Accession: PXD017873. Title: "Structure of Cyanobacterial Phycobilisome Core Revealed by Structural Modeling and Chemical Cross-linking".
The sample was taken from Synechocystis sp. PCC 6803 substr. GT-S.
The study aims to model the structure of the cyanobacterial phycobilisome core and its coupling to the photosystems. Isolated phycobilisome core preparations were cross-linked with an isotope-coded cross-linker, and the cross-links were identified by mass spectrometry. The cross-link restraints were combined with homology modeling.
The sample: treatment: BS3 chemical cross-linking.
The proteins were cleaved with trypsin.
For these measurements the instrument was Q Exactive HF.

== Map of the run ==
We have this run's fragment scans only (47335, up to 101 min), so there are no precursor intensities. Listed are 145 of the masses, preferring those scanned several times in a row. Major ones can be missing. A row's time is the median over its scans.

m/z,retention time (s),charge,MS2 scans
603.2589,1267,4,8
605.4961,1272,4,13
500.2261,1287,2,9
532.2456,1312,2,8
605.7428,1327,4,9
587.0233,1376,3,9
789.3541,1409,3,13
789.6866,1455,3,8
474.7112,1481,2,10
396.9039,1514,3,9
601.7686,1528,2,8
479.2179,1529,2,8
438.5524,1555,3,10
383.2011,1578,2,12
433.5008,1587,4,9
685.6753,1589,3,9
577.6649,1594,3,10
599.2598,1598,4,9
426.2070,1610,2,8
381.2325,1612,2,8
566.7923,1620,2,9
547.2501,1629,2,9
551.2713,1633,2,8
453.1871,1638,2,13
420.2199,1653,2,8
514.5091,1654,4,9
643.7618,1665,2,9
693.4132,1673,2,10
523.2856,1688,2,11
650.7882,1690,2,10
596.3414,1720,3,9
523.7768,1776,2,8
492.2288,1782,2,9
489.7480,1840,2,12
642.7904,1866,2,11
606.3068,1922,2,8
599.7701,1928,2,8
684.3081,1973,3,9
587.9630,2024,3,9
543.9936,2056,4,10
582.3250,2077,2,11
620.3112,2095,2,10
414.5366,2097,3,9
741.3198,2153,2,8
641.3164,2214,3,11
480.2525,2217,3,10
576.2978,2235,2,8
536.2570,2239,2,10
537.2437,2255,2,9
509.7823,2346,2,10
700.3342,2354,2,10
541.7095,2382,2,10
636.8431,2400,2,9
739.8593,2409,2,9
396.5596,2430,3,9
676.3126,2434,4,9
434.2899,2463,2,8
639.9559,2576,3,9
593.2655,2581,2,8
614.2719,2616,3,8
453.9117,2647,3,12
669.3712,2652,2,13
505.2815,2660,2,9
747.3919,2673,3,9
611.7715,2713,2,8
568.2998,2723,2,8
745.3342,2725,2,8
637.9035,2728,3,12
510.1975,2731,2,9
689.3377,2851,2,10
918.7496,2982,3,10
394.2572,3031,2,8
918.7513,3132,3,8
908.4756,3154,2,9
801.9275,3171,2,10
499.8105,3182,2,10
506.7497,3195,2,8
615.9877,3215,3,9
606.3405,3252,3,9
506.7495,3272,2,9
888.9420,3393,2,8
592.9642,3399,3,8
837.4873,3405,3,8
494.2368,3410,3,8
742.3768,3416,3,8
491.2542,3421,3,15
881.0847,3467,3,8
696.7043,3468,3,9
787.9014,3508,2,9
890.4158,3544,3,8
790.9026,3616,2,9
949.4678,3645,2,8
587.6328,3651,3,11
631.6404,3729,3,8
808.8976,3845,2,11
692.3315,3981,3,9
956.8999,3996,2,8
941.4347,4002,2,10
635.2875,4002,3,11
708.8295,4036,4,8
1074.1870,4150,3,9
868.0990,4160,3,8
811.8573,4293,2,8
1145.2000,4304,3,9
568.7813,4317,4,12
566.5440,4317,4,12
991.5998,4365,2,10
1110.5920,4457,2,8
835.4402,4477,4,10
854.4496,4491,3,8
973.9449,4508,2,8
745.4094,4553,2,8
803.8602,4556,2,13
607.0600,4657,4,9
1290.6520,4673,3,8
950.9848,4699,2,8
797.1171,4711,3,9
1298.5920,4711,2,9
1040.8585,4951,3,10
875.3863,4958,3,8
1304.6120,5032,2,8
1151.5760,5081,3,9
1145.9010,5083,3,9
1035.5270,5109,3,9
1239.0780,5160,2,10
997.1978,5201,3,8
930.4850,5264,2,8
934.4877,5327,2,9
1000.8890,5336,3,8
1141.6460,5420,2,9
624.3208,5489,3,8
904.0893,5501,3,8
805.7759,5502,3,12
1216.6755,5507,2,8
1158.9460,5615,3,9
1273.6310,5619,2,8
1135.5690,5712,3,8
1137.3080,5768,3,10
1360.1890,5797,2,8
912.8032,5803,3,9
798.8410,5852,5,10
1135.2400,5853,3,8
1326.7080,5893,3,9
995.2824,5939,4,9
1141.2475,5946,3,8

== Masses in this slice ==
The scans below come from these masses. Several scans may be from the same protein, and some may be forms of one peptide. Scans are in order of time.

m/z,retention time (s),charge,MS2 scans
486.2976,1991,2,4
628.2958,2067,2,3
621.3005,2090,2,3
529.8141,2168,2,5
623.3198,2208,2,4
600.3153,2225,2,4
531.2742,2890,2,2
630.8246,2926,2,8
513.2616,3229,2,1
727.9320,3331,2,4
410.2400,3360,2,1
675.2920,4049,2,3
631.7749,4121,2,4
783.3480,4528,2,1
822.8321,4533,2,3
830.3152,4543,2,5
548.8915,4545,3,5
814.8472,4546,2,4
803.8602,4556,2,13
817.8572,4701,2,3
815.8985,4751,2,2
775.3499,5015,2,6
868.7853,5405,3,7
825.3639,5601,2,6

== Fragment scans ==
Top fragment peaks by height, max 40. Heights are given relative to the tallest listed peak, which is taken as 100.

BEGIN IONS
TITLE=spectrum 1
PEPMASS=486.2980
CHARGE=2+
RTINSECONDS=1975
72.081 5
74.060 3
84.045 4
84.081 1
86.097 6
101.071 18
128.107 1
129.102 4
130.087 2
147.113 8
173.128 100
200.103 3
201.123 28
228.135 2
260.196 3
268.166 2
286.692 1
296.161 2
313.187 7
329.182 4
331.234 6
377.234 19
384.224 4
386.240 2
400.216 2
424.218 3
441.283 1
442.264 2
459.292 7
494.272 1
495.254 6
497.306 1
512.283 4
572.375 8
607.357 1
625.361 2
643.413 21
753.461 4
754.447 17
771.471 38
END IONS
Assignment: TVQAIQAIK
Confidence: very strong
Assigned peaks: 173.128 is a2; 771.471 is y7; 201.123 is b2; 643.413 is y6; 101.071 is imm(Q); 754.447 is y7-NH3; 572.375 is y5; 147.113 is y1; 459.292 is y4; 313.187 is QAI internal; 331.234 is y3; 86.097 is imm(L/I); 72.081 is imm(V); 84.045 is imm(Q-NH3); 329.182 is b3; 384.224 is AIQA internal; 129.102 is y1-H2O; 260.196 is y2; 200.103 is QA internal; 74.060 is a1; 442.264 is y4-NH3; 130.087 is y1-NH3; 228.135 is VQ internal; 386.240 is y7++; 400.216 is b4; 286.692 is y5++; 441.283 is y4-H2O; 84.081 is imm(K-NH3)

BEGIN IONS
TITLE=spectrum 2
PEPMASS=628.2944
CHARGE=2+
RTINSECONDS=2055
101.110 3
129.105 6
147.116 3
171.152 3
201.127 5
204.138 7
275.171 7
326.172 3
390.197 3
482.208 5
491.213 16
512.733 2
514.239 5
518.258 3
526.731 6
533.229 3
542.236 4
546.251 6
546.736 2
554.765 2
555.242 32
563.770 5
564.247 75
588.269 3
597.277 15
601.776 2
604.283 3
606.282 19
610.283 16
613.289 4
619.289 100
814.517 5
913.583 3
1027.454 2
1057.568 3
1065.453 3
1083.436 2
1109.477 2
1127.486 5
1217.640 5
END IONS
Assignment: unknown

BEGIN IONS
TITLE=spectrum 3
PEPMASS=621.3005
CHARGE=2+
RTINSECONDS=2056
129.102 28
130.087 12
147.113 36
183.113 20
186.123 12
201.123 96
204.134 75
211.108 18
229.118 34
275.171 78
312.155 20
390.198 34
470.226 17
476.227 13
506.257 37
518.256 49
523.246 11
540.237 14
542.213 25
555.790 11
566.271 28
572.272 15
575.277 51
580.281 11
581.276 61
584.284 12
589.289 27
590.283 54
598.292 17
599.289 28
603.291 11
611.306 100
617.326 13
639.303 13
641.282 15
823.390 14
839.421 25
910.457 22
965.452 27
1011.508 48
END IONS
Assignment: EVTASLVGADAGK plus an aluminium ion in place of three protons (+23.958 Da), site not determined
Confidence: strong
Assigned peaks: 201.123 is a2; 275.171 is y3; 204.134 is y2; 147.113 is y1; 229.118 is b2; 129.102 is y1-H2O; 542.213 is y6; 312.155 is b3-H2O; 211.108 is b2-H2O; 470.226 is b5-H2O; 641.282 is y7; 823.390 is y9-H2O; 130.087 is y1-NH3; 186.123 is y2-H2O

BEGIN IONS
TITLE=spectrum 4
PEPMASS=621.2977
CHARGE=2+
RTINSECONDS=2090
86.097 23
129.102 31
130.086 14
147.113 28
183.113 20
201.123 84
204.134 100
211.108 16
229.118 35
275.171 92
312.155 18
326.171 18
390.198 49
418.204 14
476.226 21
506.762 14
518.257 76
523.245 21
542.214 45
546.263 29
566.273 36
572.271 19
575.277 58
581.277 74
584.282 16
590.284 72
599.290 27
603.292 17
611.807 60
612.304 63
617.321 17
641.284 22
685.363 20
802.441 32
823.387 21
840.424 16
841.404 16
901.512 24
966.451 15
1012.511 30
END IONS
The same precursor as scan 3. The peaks in common include scan 3's b2, y1, y2, y3, y6 and y7.
Assignment: EVTASLVGADAGK with an aluminium ion in place of three protons (+23.958 Da); the site is not settled
Confidence: strong
Assigned peaks: 204.134 is y2; 275.171 is y3; 201.123 is a2; 542.214 is y6; 229.118 is b2; 129.102 is y1-H2O; 147.113 is y1; 86.097 is imm(L/I); 641.284 is y7; 823.387 is y9-H2O; 312.155 is b3-H2O; 211.108 is b2-H2O; 841.404 is y9; 130.086 is y1-NH3

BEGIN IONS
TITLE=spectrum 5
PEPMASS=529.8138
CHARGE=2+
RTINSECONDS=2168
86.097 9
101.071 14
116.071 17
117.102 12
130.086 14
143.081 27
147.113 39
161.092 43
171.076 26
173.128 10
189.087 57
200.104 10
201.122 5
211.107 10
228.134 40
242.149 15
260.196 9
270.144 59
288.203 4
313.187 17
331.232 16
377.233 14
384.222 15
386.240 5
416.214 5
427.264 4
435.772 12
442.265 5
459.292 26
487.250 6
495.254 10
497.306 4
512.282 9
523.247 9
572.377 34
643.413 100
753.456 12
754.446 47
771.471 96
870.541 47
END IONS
Relative to scan 1, the neutral mass is about 87.03 Da heavier. The peaks in common include that scan's y1, y2, y3, y4, y5, y6, y7 and y7++. Moved by the same mass: that scan's b3 to 416.214 (b4 here), b4 to 487.250 (b5 here).
Assignment: STVQAIQAIK
Confidence: very strong
Assigned peaks: 643.413 is y6; 771.471 is y7; 270.144 is b3-H2O; 189.087 is b2; 754.446 is y7-NH3; 870.541 is y8; 161.092 is a2; 228.134 is VQ internal; 147.113 is y1; 572.377 is y5; 171.076 is b2-H2O; 459.292 is y4; 313.187 is QAI internal; 331.232 is y3; 242.149 is IQ internal; 384.222 is AIQA internal; 101.071 is imm(Q); 130.086 is y1-NH3; 435.772 is y8++; 200.104 is QA internal; 173.128 is TV-CO internal; 86.097 is imm(L/I); 260.196 is y2; 487.250 is b5; 201.122 is TV internal; 416.214 is b4; 386.240 is y7++; 442.265 is y4-NH3; 427.264 is y8-NH3++

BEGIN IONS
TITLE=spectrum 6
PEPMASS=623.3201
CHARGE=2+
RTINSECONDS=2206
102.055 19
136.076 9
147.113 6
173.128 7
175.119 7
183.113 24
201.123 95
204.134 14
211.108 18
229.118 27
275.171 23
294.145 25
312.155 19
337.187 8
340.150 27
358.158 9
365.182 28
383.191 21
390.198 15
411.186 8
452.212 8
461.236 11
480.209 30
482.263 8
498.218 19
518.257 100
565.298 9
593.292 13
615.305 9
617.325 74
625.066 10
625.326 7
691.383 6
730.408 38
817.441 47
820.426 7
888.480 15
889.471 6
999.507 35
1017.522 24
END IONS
Against scan 3, this peptide measures about 4.04 Da heavier. Shared peaks include scan 3's b2, y1, y2 and y3.
Assignment: EVT[Formyl]ASLVGADAGK
Confidence: strong
Assigned peaks: 518.257 is y6; 201.123 is a2; 617.325 is y7; 817.441 is y9; 730.408 is y8; 999.507 is y11-H2O; 229.118 is b2; 340.150 is b3-H2O; 1017.522 is y11; 275.171 is y3; 498.218 is b5-H2O; 102.055 is a1; 211.108 is b2-H2O; 888.480 is y10; 390.198 is y4; 204.134 is y2; 461.236 is y5; 358.158 is b3; 411.186 is b4-H2O; 147.113 is y1

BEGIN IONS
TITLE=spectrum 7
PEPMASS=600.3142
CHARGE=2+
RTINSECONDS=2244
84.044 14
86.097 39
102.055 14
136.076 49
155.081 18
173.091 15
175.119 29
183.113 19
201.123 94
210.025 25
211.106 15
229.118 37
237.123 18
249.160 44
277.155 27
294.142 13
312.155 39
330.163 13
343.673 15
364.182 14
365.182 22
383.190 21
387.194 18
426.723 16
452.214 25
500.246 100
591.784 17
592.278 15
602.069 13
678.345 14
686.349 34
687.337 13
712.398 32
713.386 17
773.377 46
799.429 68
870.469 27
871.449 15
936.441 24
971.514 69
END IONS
Assignment: EVTASLVGAD[Dehydrated]AGK
Confidence: very weak
Assigned peaks: 500.246 is y6; 201.123 is a2; 971.514 is y11; 799.429 is y9; 86.097 is imm(L/I); 312.155 is b3-H2O; 229.118 is b2; 712.398 is y8; 870.469 is y10; 383.190 is b4-H2O; 155.081 is TA-H2O internal; 211.106 is b2-H2O; 173.091 is TA internal; 102.055 is a1; 84.044 is imm(E-H2O); 330.163 is b3

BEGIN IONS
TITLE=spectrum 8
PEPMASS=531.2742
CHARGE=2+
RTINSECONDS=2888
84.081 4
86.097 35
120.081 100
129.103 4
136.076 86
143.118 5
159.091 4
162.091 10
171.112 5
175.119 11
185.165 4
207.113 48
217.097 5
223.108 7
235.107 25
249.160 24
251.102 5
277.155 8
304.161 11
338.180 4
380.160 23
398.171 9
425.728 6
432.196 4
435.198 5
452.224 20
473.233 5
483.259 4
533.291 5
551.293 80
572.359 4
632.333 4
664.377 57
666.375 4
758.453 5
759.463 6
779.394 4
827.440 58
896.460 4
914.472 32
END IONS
Assignment: FSYIVNYR
Confidence: very strong
Assigned peaks: 120.081 is imm(F); 136.076 is imm(Y); 551.293 is y4; 827.440 is y6; 664.377 is y5; 207.113 is a2; 86.097 is imm(L/I); 914.472 is y7; 235.107 is b2; 249.160 is YI-CO internal; 380.160 is b3-H2O; 452.224 is y3; 175.119 is y1; 398.171 is b3; 277.155 is YI internal; 223.108 is SY-CO internal; 217.097 is b2-H2O; 251.102 is SY internal; 435.198 is y3-NH3; 896.460 is y7-H2O; 338.180 is y2

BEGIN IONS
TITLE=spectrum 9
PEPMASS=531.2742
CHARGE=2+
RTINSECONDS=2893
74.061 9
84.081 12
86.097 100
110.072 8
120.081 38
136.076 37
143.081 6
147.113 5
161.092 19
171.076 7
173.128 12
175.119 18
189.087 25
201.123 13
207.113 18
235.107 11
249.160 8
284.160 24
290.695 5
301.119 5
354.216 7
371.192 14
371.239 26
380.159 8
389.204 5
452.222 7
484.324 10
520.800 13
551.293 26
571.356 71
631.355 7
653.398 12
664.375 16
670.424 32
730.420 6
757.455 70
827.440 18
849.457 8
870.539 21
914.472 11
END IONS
The same precursor as scan 8 and at about the same time. Shared peaks include that scan's b2, y1, y3, y4, y5, y6 and y7.
Assignment: FSYIVNYR
Confidence: very strong
Assigned peaks: 86.097 is imm(L/I); 120.081 is imm(F); 136.076 is imm(Y); 551.293 is y4; 827.440 is y6; 175.119 is y1; 207.113 is a2; 664.375 is y5; 235.107 is b2; 914.472 is y7; 380.159 is b3-H2O; 452.222 is y3
Apparently also in the isolation window: TSLSVSIPVR/2 at m/z 529.81, with 189.087 is b2; 371.239 is y3; 389.204 is b4; 484.324 is y4; 571.356 is y5; 670.424 is y6; 757.455 is y7; 870.539 is y8

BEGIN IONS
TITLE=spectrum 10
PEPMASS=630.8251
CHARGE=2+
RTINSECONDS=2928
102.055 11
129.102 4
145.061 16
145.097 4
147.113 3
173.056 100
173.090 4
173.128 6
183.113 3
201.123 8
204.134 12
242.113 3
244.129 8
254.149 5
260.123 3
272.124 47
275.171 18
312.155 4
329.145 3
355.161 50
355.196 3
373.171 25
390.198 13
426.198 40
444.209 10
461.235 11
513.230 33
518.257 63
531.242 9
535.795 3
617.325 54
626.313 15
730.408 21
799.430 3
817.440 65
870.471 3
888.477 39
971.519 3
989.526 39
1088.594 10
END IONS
Compared with scan 6, this peptide measures about 15.01 Da heavier. The peaks in common include that scan's y3, y4, y5, y6, y7, y8, y9 and y10. Moved by the same mass: that scan's b3 to 373.171.
Assignment: [Carbamyl]-EVTASLVGADAGK
Confidence: strong
Assigned peaks: 173.056 is b1; 817.440 is y9; 518.257 is y6; 617.325 is y7; 355.161 is b3-H2O; 272.124 is b2; 426.198 is b4-H2O; 989.526 is y11; 888.477 is y10; 513.230 is b5-H2O; 373.171 is b3; 730.408 is y8; 275.171 is y3; 145.061 is a1; 626.313 is b6-H2O; 390.198 is y4; 204.134 is y2; 102.055 is imm(E); 461.235 is y5; 1088.594 is y12; 444.209 is b4; 531.242 is b5; 201.123 is VT internal; 244.129 is a2; 173.128 is VT-CO internal; 173.090 is TA internal; 129.102 is y1-H2O; 145.097 is TA-CO internal; 971.519 is y11-H2O; 242.113 is TAS-H2O internal; 260.123 is TAS internal; 147.113 is y1; 535.795 is y12-H2O++; 183.113 is VT-H2O internal; 870.471 is y10-H2O; 799.430 is y9-H2O

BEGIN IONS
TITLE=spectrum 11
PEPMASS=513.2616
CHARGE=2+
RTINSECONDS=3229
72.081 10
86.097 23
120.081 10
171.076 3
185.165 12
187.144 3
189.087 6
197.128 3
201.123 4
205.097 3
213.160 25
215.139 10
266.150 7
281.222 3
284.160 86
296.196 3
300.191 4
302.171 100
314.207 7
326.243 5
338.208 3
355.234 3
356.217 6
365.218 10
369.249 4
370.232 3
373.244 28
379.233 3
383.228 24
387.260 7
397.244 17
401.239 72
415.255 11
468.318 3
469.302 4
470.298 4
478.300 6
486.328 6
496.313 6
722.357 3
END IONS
Assignment: FGVMIEAMK
Confidence: strong
Assigned peaks: 86.097 is imm(L/I); 120.081 is imm(F); 72.081 is imm(V); 722.357 is y6; 205.097 is b2

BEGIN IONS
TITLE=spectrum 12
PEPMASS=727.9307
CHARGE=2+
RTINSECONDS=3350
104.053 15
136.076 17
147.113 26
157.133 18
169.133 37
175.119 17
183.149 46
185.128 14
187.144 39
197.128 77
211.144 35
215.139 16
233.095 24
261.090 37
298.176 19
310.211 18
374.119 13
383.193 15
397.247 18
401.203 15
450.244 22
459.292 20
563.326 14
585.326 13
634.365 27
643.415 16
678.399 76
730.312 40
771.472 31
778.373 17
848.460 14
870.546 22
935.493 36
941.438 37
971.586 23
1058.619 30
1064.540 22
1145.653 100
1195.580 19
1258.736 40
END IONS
Compared with scan 5, the neutral mass is about 396.23 Da heavier. Recurring here: that scan's y1, y4, y6, y7 and y8. Moved by the same mass: scan 5's b2 to 585.326 (b6 here).
Assignment: VPISSTVQAIQAIK
Confidence: very strong
Assigned peaks: 1145.653 is y11; 197.128 is b2; 678.399 is y13++; 183.149 is PI-CO internal; 1258.736 is y12; 169.133 is a2; 211.144 is PI internal; 771.472 is y7; 1058.619 is y10; 147.113 is y1; 971.586 is y9; 870.546 is y8; 459.292 is y4; 298.176 is PIS internal; 310.211 is b3; 157.133 is AI-CO internal; 397.247 is b4; 643.415 is y6; 185.128 is AI internal; 585.326 is b6

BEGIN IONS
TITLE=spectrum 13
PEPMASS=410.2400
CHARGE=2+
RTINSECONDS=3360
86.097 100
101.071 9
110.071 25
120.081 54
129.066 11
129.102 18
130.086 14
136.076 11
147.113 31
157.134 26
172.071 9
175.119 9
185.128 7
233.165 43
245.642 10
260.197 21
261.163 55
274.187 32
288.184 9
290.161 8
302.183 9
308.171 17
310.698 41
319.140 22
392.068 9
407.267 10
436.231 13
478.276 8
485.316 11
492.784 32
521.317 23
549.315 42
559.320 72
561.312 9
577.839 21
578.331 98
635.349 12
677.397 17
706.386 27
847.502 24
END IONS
Assignment: not identified

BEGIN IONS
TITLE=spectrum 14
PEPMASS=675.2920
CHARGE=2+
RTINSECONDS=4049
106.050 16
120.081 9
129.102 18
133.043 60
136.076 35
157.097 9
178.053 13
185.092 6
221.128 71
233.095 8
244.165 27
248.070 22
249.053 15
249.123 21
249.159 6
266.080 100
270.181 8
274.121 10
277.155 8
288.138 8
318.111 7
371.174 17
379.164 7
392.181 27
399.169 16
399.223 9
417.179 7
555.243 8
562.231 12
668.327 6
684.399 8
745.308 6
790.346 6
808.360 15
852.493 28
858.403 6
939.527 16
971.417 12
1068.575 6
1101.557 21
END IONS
Assignment: EMGVYLDYIC[Carbamidomethyl]S
Confidence: very strong
Assigned peaks: 266.080 is y2; 133.043 is imm(C(cam)); 136.076 is imm(Y); 392.181 is YLD internal; 248.070 is y2-H2O; 106.050 is y1; 399.169 is b4-H2O; 808.360 is b7; 971.417 is b8; 562.231 is b5-H2O; 233.095 is a2; 288.138 is MGV internal; 555.243 is YLDY internal; 379.164 is y3; 417.179 is b4; 318.111 is b3; 790.346 is b7-H2O

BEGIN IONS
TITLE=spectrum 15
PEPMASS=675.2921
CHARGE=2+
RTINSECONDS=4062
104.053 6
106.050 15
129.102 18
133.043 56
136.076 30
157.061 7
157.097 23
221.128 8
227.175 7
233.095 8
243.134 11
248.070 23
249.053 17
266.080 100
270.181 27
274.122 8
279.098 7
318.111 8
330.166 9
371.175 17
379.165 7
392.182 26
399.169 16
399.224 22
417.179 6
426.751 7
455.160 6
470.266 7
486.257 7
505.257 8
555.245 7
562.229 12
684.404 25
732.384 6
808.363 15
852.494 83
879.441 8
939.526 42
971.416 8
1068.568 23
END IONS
The same precursor as scan 14 and at about the same time. Shared peaks include scan 14's b3, b4, b7, b8, y1, y2 and y3.
Assignment: EMGVYLDYIC[Carbamidomethyl]S
Confidence: very strong
Assigned peaks: 266.080 is y2; 133.043 is imm(C(cam)); 136.076 is imm(Y); 392.182 is YLD internal; 248.070 is y2-H2O; 399.169 is b4-H2O; 808.363 is b7; 106.050 is y1; 562.229 is b5-H2O; 971.416 is b8; 233.095 is a2; 318.111 is b3; 379.165 is y3; 555.245 is YLDY internal; 104.053 is imm(M); 417.179 is b4

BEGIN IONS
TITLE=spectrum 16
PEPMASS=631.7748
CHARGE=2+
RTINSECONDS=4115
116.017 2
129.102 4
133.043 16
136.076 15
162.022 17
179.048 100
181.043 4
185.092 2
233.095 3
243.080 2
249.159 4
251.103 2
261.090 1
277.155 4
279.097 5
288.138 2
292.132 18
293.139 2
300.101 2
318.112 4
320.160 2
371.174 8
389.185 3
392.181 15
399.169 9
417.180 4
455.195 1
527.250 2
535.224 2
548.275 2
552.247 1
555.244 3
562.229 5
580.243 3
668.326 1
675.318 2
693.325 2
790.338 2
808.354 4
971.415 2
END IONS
Relative to scan 14, the neutral mass is about 87.03 Da lighter. The peaks in common include that scan's b3, b4, b7 and b8. Shifted by that mass: that scan's y2 to 179.048 (y1 here), y3 to 292.132 (y2 here).
Assignment: EMGVYLDYIC[Carbamidomethyl]
Confidence: very strong
Assigned peaks: 179.048 is y1; 292.132 is y2; 133.043 is imm(C(cam)); 136.076 is imm(Y); 392.181 is YLD internal; 399.169 is b4-H2O; 562.229 is b5-H2O; 279.097 is DY internal; 808.354 is b7; 318.112 is b3; 249.159 is YL-CO internal; 277.155 is YL internal; 417.180 is b4; 233.095 is a2; 555.244 is YLDY internal; 580.243 is b5; 389.185 is a4; 320.160 is GVY internal; 971.415 is b8; 243.080 is b2-H2O; 300.101 is b3-H2O; 675.318 is b6-H2O; 693.325 is b6; 288.138 is MGV internal; 251.103 is DY-CO internal; 790.338 is b7-H2O; 261.090 is b2; 455.195 is y3; 552.247 is a5

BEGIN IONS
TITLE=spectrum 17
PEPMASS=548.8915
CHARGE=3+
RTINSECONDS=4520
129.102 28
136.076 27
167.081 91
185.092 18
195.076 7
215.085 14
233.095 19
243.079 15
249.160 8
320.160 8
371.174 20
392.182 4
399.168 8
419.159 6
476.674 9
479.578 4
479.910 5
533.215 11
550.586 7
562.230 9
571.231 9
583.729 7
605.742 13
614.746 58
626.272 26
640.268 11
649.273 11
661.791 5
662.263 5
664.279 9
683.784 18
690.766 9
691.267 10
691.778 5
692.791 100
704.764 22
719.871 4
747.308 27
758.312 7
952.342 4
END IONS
Assignment: EMGVYLDYIC[Carbamidomethyl]SGLS and a calcium ion in place of two protons (+37.947 Da), position not fixed by the fragments
Confidence: weak
Assigned peaks: 136.076 is imm(Y); 233.095 is a2; 243.079 is b2-H2O; 562.230 is b5-H2O; 399.168 is b4-H2O; 952.342 is y8

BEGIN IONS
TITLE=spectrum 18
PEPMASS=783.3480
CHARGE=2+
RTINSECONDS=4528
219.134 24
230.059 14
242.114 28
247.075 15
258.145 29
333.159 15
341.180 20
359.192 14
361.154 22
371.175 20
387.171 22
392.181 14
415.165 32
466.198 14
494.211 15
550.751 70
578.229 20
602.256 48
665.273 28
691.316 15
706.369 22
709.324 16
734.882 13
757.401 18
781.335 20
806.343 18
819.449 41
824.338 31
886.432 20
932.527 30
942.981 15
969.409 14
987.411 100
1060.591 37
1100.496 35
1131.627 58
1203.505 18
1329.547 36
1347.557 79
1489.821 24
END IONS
Assignment: EM[Oxidation]GVYLDYICSGLS
Confidence: strong
Assigned peaks: 987.411 is b8; 1347.557 is b12; 1329.547 is b12-H2O; 1100.496 is b9; 415.165 is b4-H2O; 258.145 is y3-H2O; 219.134 is y2; 361.154 is ICSG internal; 578.229 is b5-H2O; 806.343 is b7-H2O; 1203.505 is b10; 709.324 is b6; 691.316 is b6-H2O; 466.198 is y5; 392.181 is YLD internal; 969.409 is b8-H2O

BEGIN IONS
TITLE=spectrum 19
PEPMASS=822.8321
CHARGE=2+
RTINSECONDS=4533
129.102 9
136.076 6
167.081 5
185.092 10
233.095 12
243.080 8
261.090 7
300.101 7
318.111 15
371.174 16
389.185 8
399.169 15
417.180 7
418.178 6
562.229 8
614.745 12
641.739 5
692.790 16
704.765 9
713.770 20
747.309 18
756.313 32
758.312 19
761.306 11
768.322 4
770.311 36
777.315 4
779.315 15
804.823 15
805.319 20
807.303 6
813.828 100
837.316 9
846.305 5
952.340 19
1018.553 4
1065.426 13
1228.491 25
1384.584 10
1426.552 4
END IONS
Against scan 16, this peptide measures about 382.11 Da heavier. The peaks in common include that scan's b2, b3 and b4.
Assignment: EMGVYLDYIC[Carbamidomethyl]SGLS + a calcium ion in place of two protons (+37.947 Da) (site open)
Confidence: strong
Assigned peaks: 813.828 is p-H2O++; 1228.491 is y10; 952.340 is y8; 399.169 is b4-H2O; 318.111 is b3; 1065.426 is y9; 233.095 is a2; 1384.584 is y12; 243.080 is b2-H2O; 562.229 is b5-H2O; 389.185 is a4; 417.180 is b4; 300.101 is b3-H2O; 261.090 is b2; 418.178 is IC[Carbamidomethyl]SG internal; 136.076 is imm(Y); 846.305 is b7; 1426.552 is b12

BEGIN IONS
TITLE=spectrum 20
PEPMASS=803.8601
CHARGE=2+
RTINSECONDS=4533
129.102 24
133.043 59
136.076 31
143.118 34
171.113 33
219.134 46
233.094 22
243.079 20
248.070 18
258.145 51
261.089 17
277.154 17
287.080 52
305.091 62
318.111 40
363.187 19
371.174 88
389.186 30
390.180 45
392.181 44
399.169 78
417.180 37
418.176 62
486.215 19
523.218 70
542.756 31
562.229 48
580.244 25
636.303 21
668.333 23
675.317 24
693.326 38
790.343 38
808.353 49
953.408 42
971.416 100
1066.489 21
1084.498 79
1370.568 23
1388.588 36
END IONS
Against scan 19, the neutral mass is about 37.94 Da lighter. Recurring here: that scan's b2, b3 and b4. Moved by the same mass: scan 19's b7 to 808.353, b12 to 1388.588.
Assignment: EMGVYLDYIC[Carbamidomethyl]SGLS
Confidence: very strong
Assigned peaks: 971.416 is b8; 1084.498 is b9; 399.169 is b4-H2O; 523.218 is y5; 418.176 is IC[Carbamidomethyl]SG internal; 305.091 is C[Carbamidomethyl]SG internal; 133.043 is imm(C(cam)); 287.080 is C[Carbamidomethyl]SG-H2O internal; 258.145 is y3-H2O; 808.353 is b7; 562.229 is b5-H2O; 219.134 is y2; 392.181 is YLD internal; 953.408 is b8-H2O; 318.111 is b3; 790.343 is b7-H2O; 693.326 is b6; 417.180 is b4; 1388.588 is b12; 143.118 is GL-CO internal; 171.113 is GL internal; 136.076 is imm(Y); 389.186 is a4; 580.244 is b5; 675.317 is b6-H2O; 1370.568 is b12-H2O; 233.094 is a2; 1066.489 is b9-H2O; 636.303 is y6; 243.079 is b2-H2O; 363.187 is y4; 248.070 is C[Carbamidomethyl]S internal; 277.154 is YL internal; 261.089 is b2

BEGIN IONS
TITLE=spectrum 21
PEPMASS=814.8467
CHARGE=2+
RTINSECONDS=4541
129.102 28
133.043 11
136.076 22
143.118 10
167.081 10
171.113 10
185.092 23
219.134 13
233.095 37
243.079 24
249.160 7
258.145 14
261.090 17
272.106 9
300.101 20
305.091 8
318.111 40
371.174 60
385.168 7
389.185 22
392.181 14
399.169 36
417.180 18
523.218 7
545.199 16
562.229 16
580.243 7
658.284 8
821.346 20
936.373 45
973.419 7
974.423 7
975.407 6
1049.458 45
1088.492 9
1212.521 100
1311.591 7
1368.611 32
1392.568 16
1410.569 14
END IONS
Assignment: none found

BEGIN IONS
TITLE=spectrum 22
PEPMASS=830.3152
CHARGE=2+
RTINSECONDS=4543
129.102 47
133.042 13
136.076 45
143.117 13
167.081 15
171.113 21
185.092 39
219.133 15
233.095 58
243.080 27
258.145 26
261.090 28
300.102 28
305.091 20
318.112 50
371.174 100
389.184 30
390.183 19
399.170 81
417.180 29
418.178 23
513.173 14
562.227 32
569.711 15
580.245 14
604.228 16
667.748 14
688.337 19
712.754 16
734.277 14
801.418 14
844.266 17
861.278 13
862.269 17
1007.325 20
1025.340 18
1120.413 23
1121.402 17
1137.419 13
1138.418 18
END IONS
Against scan 20, the neutral mass is about 52.91 Da heavier. The peaks in common include scan 20's b2, b3, b4, b5 and y2. Moved by the same mass: that scan's b7 to 861.278, b9 to 1137.419.
Assignment: EMGVYLDYIC[Carbamidomethyl]SGLS plus an iron(III) ion in place of three protons (+52.911 Da), site not determined
Confidence: strong
Assigned peaks: 399.170 is b4-H2O; 233.095 is a2; 318.112 is b3; 136.076 is imm(Y); 562.227 is b5-H2O; 389.184 is a4; 417.180 is b4; 300.102 is b3-H2O; 261.090 is b2; 243.080 is b2-H2O; 258.145 is y3-H2O; 418.178 is IC[Carbamidomethyl]SG internal; 171.113 is GL internal; 305.091 is C[Carbamidomethyl]SG internal; 1138.418 is b9 isotope; 219.133 is y2; 580.245 is b5; 1137.419 is b9; 143.117 is GL-CO internal; 861.278 is b7; 133.042 is imm(C(cam))

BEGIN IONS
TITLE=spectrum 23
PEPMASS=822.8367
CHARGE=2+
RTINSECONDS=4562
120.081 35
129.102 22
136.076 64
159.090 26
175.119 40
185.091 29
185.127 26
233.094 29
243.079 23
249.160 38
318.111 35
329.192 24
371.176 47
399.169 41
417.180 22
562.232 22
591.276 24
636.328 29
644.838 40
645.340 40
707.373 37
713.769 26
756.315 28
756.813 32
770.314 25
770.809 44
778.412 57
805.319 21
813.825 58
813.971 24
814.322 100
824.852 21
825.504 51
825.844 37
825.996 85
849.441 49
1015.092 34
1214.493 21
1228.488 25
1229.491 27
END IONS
Assignment: EMGVYLDYIC[Carbamidomethyl]SGLS with a potassium ion in place of a proton (+37.956 Da) (unlocalised)
Confidence: weak
Assigned peaks: 814.322 is p-NH3++; 136.076 is imm(Y); 813.825 is p-H2O++; 399.169 is b4-H2O; 318.111 is b3; 233.094 is a2; 1229.491 is y10 isotope; 1228.488 is y10; 243.079 is b2-H2O; 417.180 is b4; 562.232 is b5-H2O

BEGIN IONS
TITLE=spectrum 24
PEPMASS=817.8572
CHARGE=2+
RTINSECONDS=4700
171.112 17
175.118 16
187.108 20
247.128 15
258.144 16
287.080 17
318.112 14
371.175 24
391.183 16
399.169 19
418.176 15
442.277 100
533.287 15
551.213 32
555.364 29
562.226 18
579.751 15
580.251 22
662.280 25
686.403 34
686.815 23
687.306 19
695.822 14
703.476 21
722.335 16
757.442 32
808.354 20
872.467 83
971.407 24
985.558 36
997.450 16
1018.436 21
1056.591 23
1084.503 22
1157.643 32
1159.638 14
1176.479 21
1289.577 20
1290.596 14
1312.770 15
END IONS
Relative to scan 20, the neutral mass is about 27.99 Da heavier. The peaks in common include that scan's b3, b7 and b9. Moved by the same mass: that scan's y2 to 247.128, y4 to 391.183, y5 to 551.213.
Assignment: EMGVYLDYIC[Carbamidomethyl]SGLS[Formyl]
Confidence: moderate
Alternative assignments: EMGVYLDYIC[Carbamidomethyl]S[Formyl]GLS [very weak]
The site of the modification is ambiguous.
Assigned peaks (best match): 551.213 is y5; 1084.503 is b9; 808.354 is b7; 399.169 is b4-H2O; 258.144 is SGL internal; 391.183 is y4; 418.176 is IC[Carbamidomethyl]SG internal; 247.128 is y2; 318.112 is b3

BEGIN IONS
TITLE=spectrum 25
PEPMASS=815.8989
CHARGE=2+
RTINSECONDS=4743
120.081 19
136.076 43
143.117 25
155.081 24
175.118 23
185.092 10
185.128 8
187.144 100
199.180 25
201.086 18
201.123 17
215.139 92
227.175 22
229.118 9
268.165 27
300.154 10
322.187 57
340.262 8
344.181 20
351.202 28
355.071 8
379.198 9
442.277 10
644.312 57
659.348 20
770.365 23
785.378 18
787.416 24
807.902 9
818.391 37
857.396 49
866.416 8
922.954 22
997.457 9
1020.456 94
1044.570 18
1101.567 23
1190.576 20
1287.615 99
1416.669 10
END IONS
Assignment: TLEPGIYSFWDFR
Confidence: very strong
Assigned peaks: 187.144 is a2; 1287.615 is y10; 1020.456 is y7; 215.139 is b2; 644.312 is y10++; 322.187 is y2; 857.396 is y6; 136.076 is imm(Y); 268.165 is PGI internal; 155.081 is PG internal; 770.365 is y5; 175.118 is y1; 344.181 is b3; 120.081 is imm(F); 1416.669 is y11

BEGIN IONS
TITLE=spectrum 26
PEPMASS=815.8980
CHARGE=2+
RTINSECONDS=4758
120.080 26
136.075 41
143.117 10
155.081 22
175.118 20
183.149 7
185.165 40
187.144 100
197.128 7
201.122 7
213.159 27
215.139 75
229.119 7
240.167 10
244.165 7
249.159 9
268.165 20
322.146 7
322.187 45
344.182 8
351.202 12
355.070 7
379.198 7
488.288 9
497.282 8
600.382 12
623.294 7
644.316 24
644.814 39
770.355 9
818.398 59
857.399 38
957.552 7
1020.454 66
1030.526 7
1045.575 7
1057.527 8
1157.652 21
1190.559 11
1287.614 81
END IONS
The same precursor as scan 25 and at about the same time. Shared peaks include that scan's b3, y1, y2, y5, y6, y7, y10 and y10++.
Assignment: TLEPGIYSFWDFR
Confidence: very strong
Assigned peaks: 187.144 is a2; 1287.614 is y10; 215.139 is b2; 1020.454 is y7; 322.187 is y2; 136.075 is imm(Y); 857.399 is y6; 120.080 is imm(F); 644.316 is y10++; 155.081 is PG internal; 175.118 is y1; 268.165 is PGI internal; 1190.559 is y9; 770.355 is y5; 344.182 is b3; 623.294 is y4; 197.128 is b2-H2O

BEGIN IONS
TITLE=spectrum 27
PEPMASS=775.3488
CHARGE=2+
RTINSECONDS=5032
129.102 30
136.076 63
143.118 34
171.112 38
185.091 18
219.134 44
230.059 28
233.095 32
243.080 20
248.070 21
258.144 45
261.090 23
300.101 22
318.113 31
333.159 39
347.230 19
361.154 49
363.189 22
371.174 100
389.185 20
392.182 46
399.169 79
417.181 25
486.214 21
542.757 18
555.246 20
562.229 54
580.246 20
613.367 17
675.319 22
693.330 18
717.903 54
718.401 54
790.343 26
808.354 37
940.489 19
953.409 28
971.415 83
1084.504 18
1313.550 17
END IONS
Compared with scan 20, the neutral mass is about 57.02 Da lighter. Recurring here: scan 20's b4, b5, b6, b7, b8, b9, y2 and y4.
Assignment: EMGVYLDYICSGLS
Confidence: very strong
Assigned peaks: 971.415 is b8; 399.169 is b4-H2O; 136.076 is imm(Y); 562.229 is b5-H2O; 361.154 is ICSG internal; 392.182 is YLD internal; 258.144 is y3-H2O; 219.134 is y2; 171.112 is GL internal; 808.354 is b7; 143.118 is GL-CO internal; 233.095 is a2; 318.113 is b3; 230.059 is CSG-H2O internal; 953.409 is b8-H2O; 790.343 is b7-H2O; 417.181 is b4; 261.090 is b2; 675.319 is b6-H2O; 300.101 is b3-H2O; 363.189 is y4; 248.070 is CSG internal; 243.080 is b2-H2O; 389.185 is a4; 555.246 is YLDY internal; 580.246 is b5; 1084.504 is b9; 693.330 is b6; 1313.550 is b12-H2O

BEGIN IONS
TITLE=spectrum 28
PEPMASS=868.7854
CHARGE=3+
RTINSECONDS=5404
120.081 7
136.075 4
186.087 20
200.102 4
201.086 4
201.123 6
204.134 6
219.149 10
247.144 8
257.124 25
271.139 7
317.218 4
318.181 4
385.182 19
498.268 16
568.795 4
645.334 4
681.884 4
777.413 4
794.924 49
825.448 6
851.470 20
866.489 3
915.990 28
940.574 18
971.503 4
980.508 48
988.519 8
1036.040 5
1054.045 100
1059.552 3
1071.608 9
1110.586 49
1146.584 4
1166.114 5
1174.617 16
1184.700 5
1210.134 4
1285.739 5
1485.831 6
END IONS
Assignment: unknown

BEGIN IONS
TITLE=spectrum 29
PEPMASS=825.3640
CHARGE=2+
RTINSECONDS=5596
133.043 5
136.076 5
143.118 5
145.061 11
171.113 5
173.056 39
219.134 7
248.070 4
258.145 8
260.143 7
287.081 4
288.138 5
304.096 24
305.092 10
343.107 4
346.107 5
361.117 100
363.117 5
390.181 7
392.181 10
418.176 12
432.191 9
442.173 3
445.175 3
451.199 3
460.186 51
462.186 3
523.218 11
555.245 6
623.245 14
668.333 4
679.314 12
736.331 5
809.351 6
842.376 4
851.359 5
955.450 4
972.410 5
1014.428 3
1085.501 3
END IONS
Relative to scan 20, the neutral mass is about 43.01 Da heavier. The peaks in common include scan 20's y2 and y5. Shifted by that mass: that scan's b2 to 304.096, b3 to 361.117, b4 to 460.186, b5 to 623.245, b6 to 736.331.
Assignment: [Carbamyl]-EMGVYLDYIC[Carbamidomethyl]SGLS
Confidence: strong
Assigned peaks: 361.117 is b3; 460.186 is b4; 173.056 is b1; 304.096 is b2; 623.245 is b5; 418.176 is IC[Carbamidomethyl]SG internal; 145.061 is a1; 523.218 is y5; 305.092 is C[Carbamidomethyl]SG internal; 392.181 is YLD internal; 432.191 is a4; 258.145 is y3-H2O; 219.134 is y2; 555.245 is YLDY internal; 736.331 is b6; 133.043 is imm(C(cam)); 143.118 is GL-CO internal; 171.113 is GL internal; 288.138 is MGV internal; 136.076 is imm(Y); 851.359 is b7; 287.081 is C[Carbamidomethyl]SG-H2O internal; 343.107 is b3-H2O; 248.070 is C[Carbamidomethyl]S internal; 442.173 is b4-H2O; 451.199 is MGVY internal; 1014.428 is b8

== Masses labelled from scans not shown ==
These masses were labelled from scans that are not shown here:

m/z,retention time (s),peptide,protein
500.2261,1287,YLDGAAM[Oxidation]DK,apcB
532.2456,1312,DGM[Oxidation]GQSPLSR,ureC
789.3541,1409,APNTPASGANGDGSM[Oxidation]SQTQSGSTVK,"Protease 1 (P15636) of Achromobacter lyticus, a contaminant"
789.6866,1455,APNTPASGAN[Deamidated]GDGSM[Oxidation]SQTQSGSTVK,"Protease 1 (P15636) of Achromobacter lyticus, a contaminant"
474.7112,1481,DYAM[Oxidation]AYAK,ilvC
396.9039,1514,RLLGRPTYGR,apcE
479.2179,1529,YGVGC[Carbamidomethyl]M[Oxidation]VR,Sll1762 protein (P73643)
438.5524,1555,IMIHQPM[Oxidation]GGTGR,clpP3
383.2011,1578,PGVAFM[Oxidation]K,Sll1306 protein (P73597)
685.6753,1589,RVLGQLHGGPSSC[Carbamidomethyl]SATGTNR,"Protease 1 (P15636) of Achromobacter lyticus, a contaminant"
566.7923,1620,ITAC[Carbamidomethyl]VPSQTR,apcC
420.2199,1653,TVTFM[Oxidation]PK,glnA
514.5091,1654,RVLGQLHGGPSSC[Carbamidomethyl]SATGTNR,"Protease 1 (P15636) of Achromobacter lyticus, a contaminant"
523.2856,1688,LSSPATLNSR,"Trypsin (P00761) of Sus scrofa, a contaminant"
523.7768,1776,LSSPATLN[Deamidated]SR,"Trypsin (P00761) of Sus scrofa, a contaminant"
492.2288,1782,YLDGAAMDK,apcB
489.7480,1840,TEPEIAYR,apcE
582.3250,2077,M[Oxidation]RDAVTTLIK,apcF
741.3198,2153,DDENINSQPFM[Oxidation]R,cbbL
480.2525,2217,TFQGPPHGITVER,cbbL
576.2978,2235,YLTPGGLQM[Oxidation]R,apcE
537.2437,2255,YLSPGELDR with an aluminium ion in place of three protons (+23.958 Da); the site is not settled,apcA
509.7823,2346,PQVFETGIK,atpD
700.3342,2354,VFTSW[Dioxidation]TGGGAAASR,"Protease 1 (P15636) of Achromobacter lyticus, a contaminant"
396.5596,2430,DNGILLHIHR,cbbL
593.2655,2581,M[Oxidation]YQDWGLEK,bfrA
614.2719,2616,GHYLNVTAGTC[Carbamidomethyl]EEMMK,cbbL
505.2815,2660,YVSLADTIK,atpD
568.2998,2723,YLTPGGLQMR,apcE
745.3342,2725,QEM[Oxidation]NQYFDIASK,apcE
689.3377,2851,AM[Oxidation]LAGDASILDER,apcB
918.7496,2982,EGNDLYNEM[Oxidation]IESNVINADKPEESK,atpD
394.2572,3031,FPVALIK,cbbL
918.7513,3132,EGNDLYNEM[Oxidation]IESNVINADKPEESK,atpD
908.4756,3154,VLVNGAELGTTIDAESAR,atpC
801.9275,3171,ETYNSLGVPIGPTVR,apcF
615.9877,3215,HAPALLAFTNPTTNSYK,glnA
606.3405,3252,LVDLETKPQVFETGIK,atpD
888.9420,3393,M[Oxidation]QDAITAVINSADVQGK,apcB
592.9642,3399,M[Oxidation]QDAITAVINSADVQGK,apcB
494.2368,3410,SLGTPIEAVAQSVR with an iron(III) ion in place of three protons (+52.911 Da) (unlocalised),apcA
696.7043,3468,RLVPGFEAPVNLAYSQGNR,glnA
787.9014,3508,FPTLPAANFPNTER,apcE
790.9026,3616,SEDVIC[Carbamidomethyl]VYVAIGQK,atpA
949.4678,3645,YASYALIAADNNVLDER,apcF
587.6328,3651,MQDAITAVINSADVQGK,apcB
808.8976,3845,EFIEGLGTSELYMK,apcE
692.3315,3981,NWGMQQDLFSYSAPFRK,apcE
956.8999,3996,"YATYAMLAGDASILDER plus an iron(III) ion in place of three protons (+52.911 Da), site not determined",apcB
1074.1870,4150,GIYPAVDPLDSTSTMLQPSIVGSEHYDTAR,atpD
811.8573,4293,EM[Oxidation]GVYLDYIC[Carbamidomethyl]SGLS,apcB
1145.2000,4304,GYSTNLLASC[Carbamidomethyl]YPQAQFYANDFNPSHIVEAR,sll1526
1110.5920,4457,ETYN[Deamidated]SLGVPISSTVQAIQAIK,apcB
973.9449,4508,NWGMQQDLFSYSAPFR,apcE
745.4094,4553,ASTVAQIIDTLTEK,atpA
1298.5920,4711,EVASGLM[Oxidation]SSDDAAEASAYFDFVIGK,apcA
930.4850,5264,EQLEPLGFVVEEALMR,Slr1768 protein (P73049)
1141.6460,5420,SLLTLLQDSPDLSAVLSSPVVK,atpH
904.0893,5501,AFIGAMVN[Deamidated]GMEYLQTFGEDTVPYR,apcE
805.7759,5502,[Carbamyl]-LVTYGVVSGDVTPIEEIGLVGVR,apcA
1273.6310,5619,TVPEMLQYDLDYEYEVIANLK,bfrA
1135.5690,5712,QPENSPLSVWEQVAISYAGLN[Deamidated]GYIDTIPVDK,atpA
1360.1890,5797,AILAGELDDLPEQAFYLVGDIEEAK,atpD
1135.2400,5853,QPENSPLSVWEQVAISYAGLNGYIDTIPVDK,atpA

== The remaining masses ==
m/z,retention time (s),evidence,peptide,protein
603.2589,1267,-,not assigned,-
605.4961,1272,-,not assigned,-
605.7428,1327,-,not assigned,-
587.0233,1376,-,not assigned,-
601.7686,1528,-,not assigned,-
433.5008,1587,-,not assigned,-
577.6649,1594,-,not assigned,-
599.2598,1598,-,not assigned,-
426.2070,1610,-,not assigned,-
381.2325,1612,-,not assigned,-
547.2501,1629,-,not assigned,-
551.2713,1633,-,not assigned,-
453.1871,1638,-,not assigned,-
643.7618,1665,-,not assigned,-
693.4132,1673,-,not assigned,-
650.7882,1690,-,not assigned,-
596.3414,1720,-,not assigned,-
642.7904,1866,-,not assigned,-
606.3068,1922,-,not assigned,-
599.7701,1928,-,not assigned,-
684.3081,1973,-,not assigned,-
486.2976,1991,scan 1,TVQAIQAIK,apcB
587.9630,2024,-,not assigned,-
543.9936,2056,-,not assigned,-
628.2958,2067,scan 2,not assigned,-
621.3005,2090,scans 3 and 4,EVTASLVGADAGK with an aluminium ion in place of three protons (+23.958 Da); the site is not settled,apcB
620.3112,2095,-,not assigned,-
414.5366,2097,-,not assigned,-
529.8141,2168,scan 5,STVQAIQAIK,apcB
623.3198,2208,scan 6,EVT[Formyl]ASLVGADAGK,apcB
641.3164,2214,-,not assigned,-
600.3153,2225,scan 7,EVTASLVGAD[Dehydrated]AGK (only a guess),"apcB, if the peptide is right"
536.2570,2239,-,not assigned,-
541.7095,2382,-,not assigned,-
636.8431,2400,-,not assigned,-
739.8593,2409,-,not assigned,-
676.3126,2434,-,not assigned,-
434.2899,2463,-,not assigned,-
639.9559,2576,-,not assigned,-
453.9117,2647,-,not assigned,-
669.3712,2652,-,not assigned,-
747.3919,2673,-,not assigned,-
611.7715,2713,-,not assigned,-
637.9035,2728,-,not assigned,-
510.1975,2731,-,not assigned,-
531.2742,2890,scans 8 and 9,FSYIVNYR,Sll0815 protein (P74042)
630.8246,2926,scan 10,[Carbamyl]-EVTASLVGADAGK,apcB
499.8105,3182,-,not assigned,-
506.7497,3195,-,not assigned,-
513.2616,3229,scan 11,FGVMIEAMK,Sll0815 protein (P74042)
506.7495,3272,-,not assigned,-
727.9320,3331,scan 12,VPISSTVQAIQAIK,apcB
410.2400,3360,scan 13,not assigned,-
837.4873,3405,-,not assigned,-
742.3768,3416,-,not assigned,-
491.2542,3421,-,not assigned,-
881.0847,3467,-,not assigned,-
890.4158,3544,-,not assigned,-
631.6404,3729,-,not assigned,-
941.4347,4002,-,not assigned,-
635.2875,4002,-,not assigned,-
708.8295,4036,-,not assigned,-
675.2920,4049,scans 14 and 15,EMGVYLDYIC[Carbamidomethyl]S,apcB
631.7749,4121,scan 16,EMGVYLDYIC[Carbamidomethyl],apcB
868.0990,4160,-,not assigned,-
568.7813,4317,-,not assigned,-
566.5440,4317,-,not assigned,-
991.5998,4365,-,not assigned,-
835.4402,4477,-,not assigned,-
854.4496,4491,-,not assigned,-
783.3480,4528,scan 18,EM[Oxidation]GVYLDYICSGLS,apcB
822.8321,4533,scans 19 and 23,"EMGVYLDYIC[Carbamidomethyl]SGLS, carrying a calcium ion in place of two protons (+37.947 Da) at an undetermined site",apcB
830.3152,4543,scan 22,"EMGVYLDYIC[Carbamidomethyl]SGLS plus an iron(III) ion in place of three protons (+52.911 Da), site not determined",apcB
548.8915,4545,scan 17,"EMGVYLDYIC[Carbamidomethyl]SGLS and a calcium ion in place of two protons (+37.947 Da), position not fixed by the fragments (only a guess)","apcB, if the peptide is right"
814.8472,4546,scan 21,not assigned,-
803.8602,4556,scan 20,EMGVYLDYIC[Carbamidomethyl]SGLS,apcB
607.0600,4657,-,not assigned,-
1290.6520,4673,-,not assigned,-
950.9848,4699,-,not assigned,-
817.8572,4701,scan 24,EMGVYLDYIC[Carbamidomethyl]SGLS[Formyl] (site uncertain),apcB
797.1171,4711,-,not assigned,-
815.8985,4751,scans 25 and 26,TLEPGIYSFWDFR,Sll0815 protein (P74042)
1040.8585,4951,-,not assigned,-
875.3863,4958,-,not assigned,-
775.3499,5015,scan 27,EMGVYLDYICSGLS,apcB
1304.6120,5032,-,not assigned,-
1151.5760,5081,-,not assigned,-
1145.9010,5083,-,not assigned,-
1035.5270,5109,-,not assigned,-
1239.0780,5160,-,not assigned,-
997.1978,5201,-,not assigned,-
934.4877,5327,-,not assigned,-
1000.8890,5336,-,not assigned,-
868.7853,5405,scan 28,not assigned,-
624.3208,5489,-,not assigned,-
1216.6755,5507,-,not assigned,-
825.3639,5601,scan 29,[Carbamyl]-EMGVYLDYIC[Carbamidomethyl]SGLS,apcB
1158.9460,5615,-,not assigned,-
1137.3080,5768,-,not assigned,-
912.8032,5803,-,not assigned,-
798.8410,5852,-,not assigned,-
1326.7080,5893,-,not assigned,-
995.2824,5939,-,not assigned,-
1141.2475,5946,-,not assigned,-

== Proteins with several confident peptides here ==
- Scans 1, 3, 4, 5, 6, 10, 12, 14, 15, 16, 18, 19, 20, 22, 24, 27 and 29: 7 peptides of Allophycocyanin beta chain (apcB, Q01952). These scans cover residues 121-161 of its 161 residues. Scans 7, 17 and 23 may belong here too.
- Scans 8, 9, 11, 25 and 26: 3 peptides of Sll0815 protein (sll0815, P74042). These scans cover residues 47-59, 91-98 and 170-178 of its 264 residues.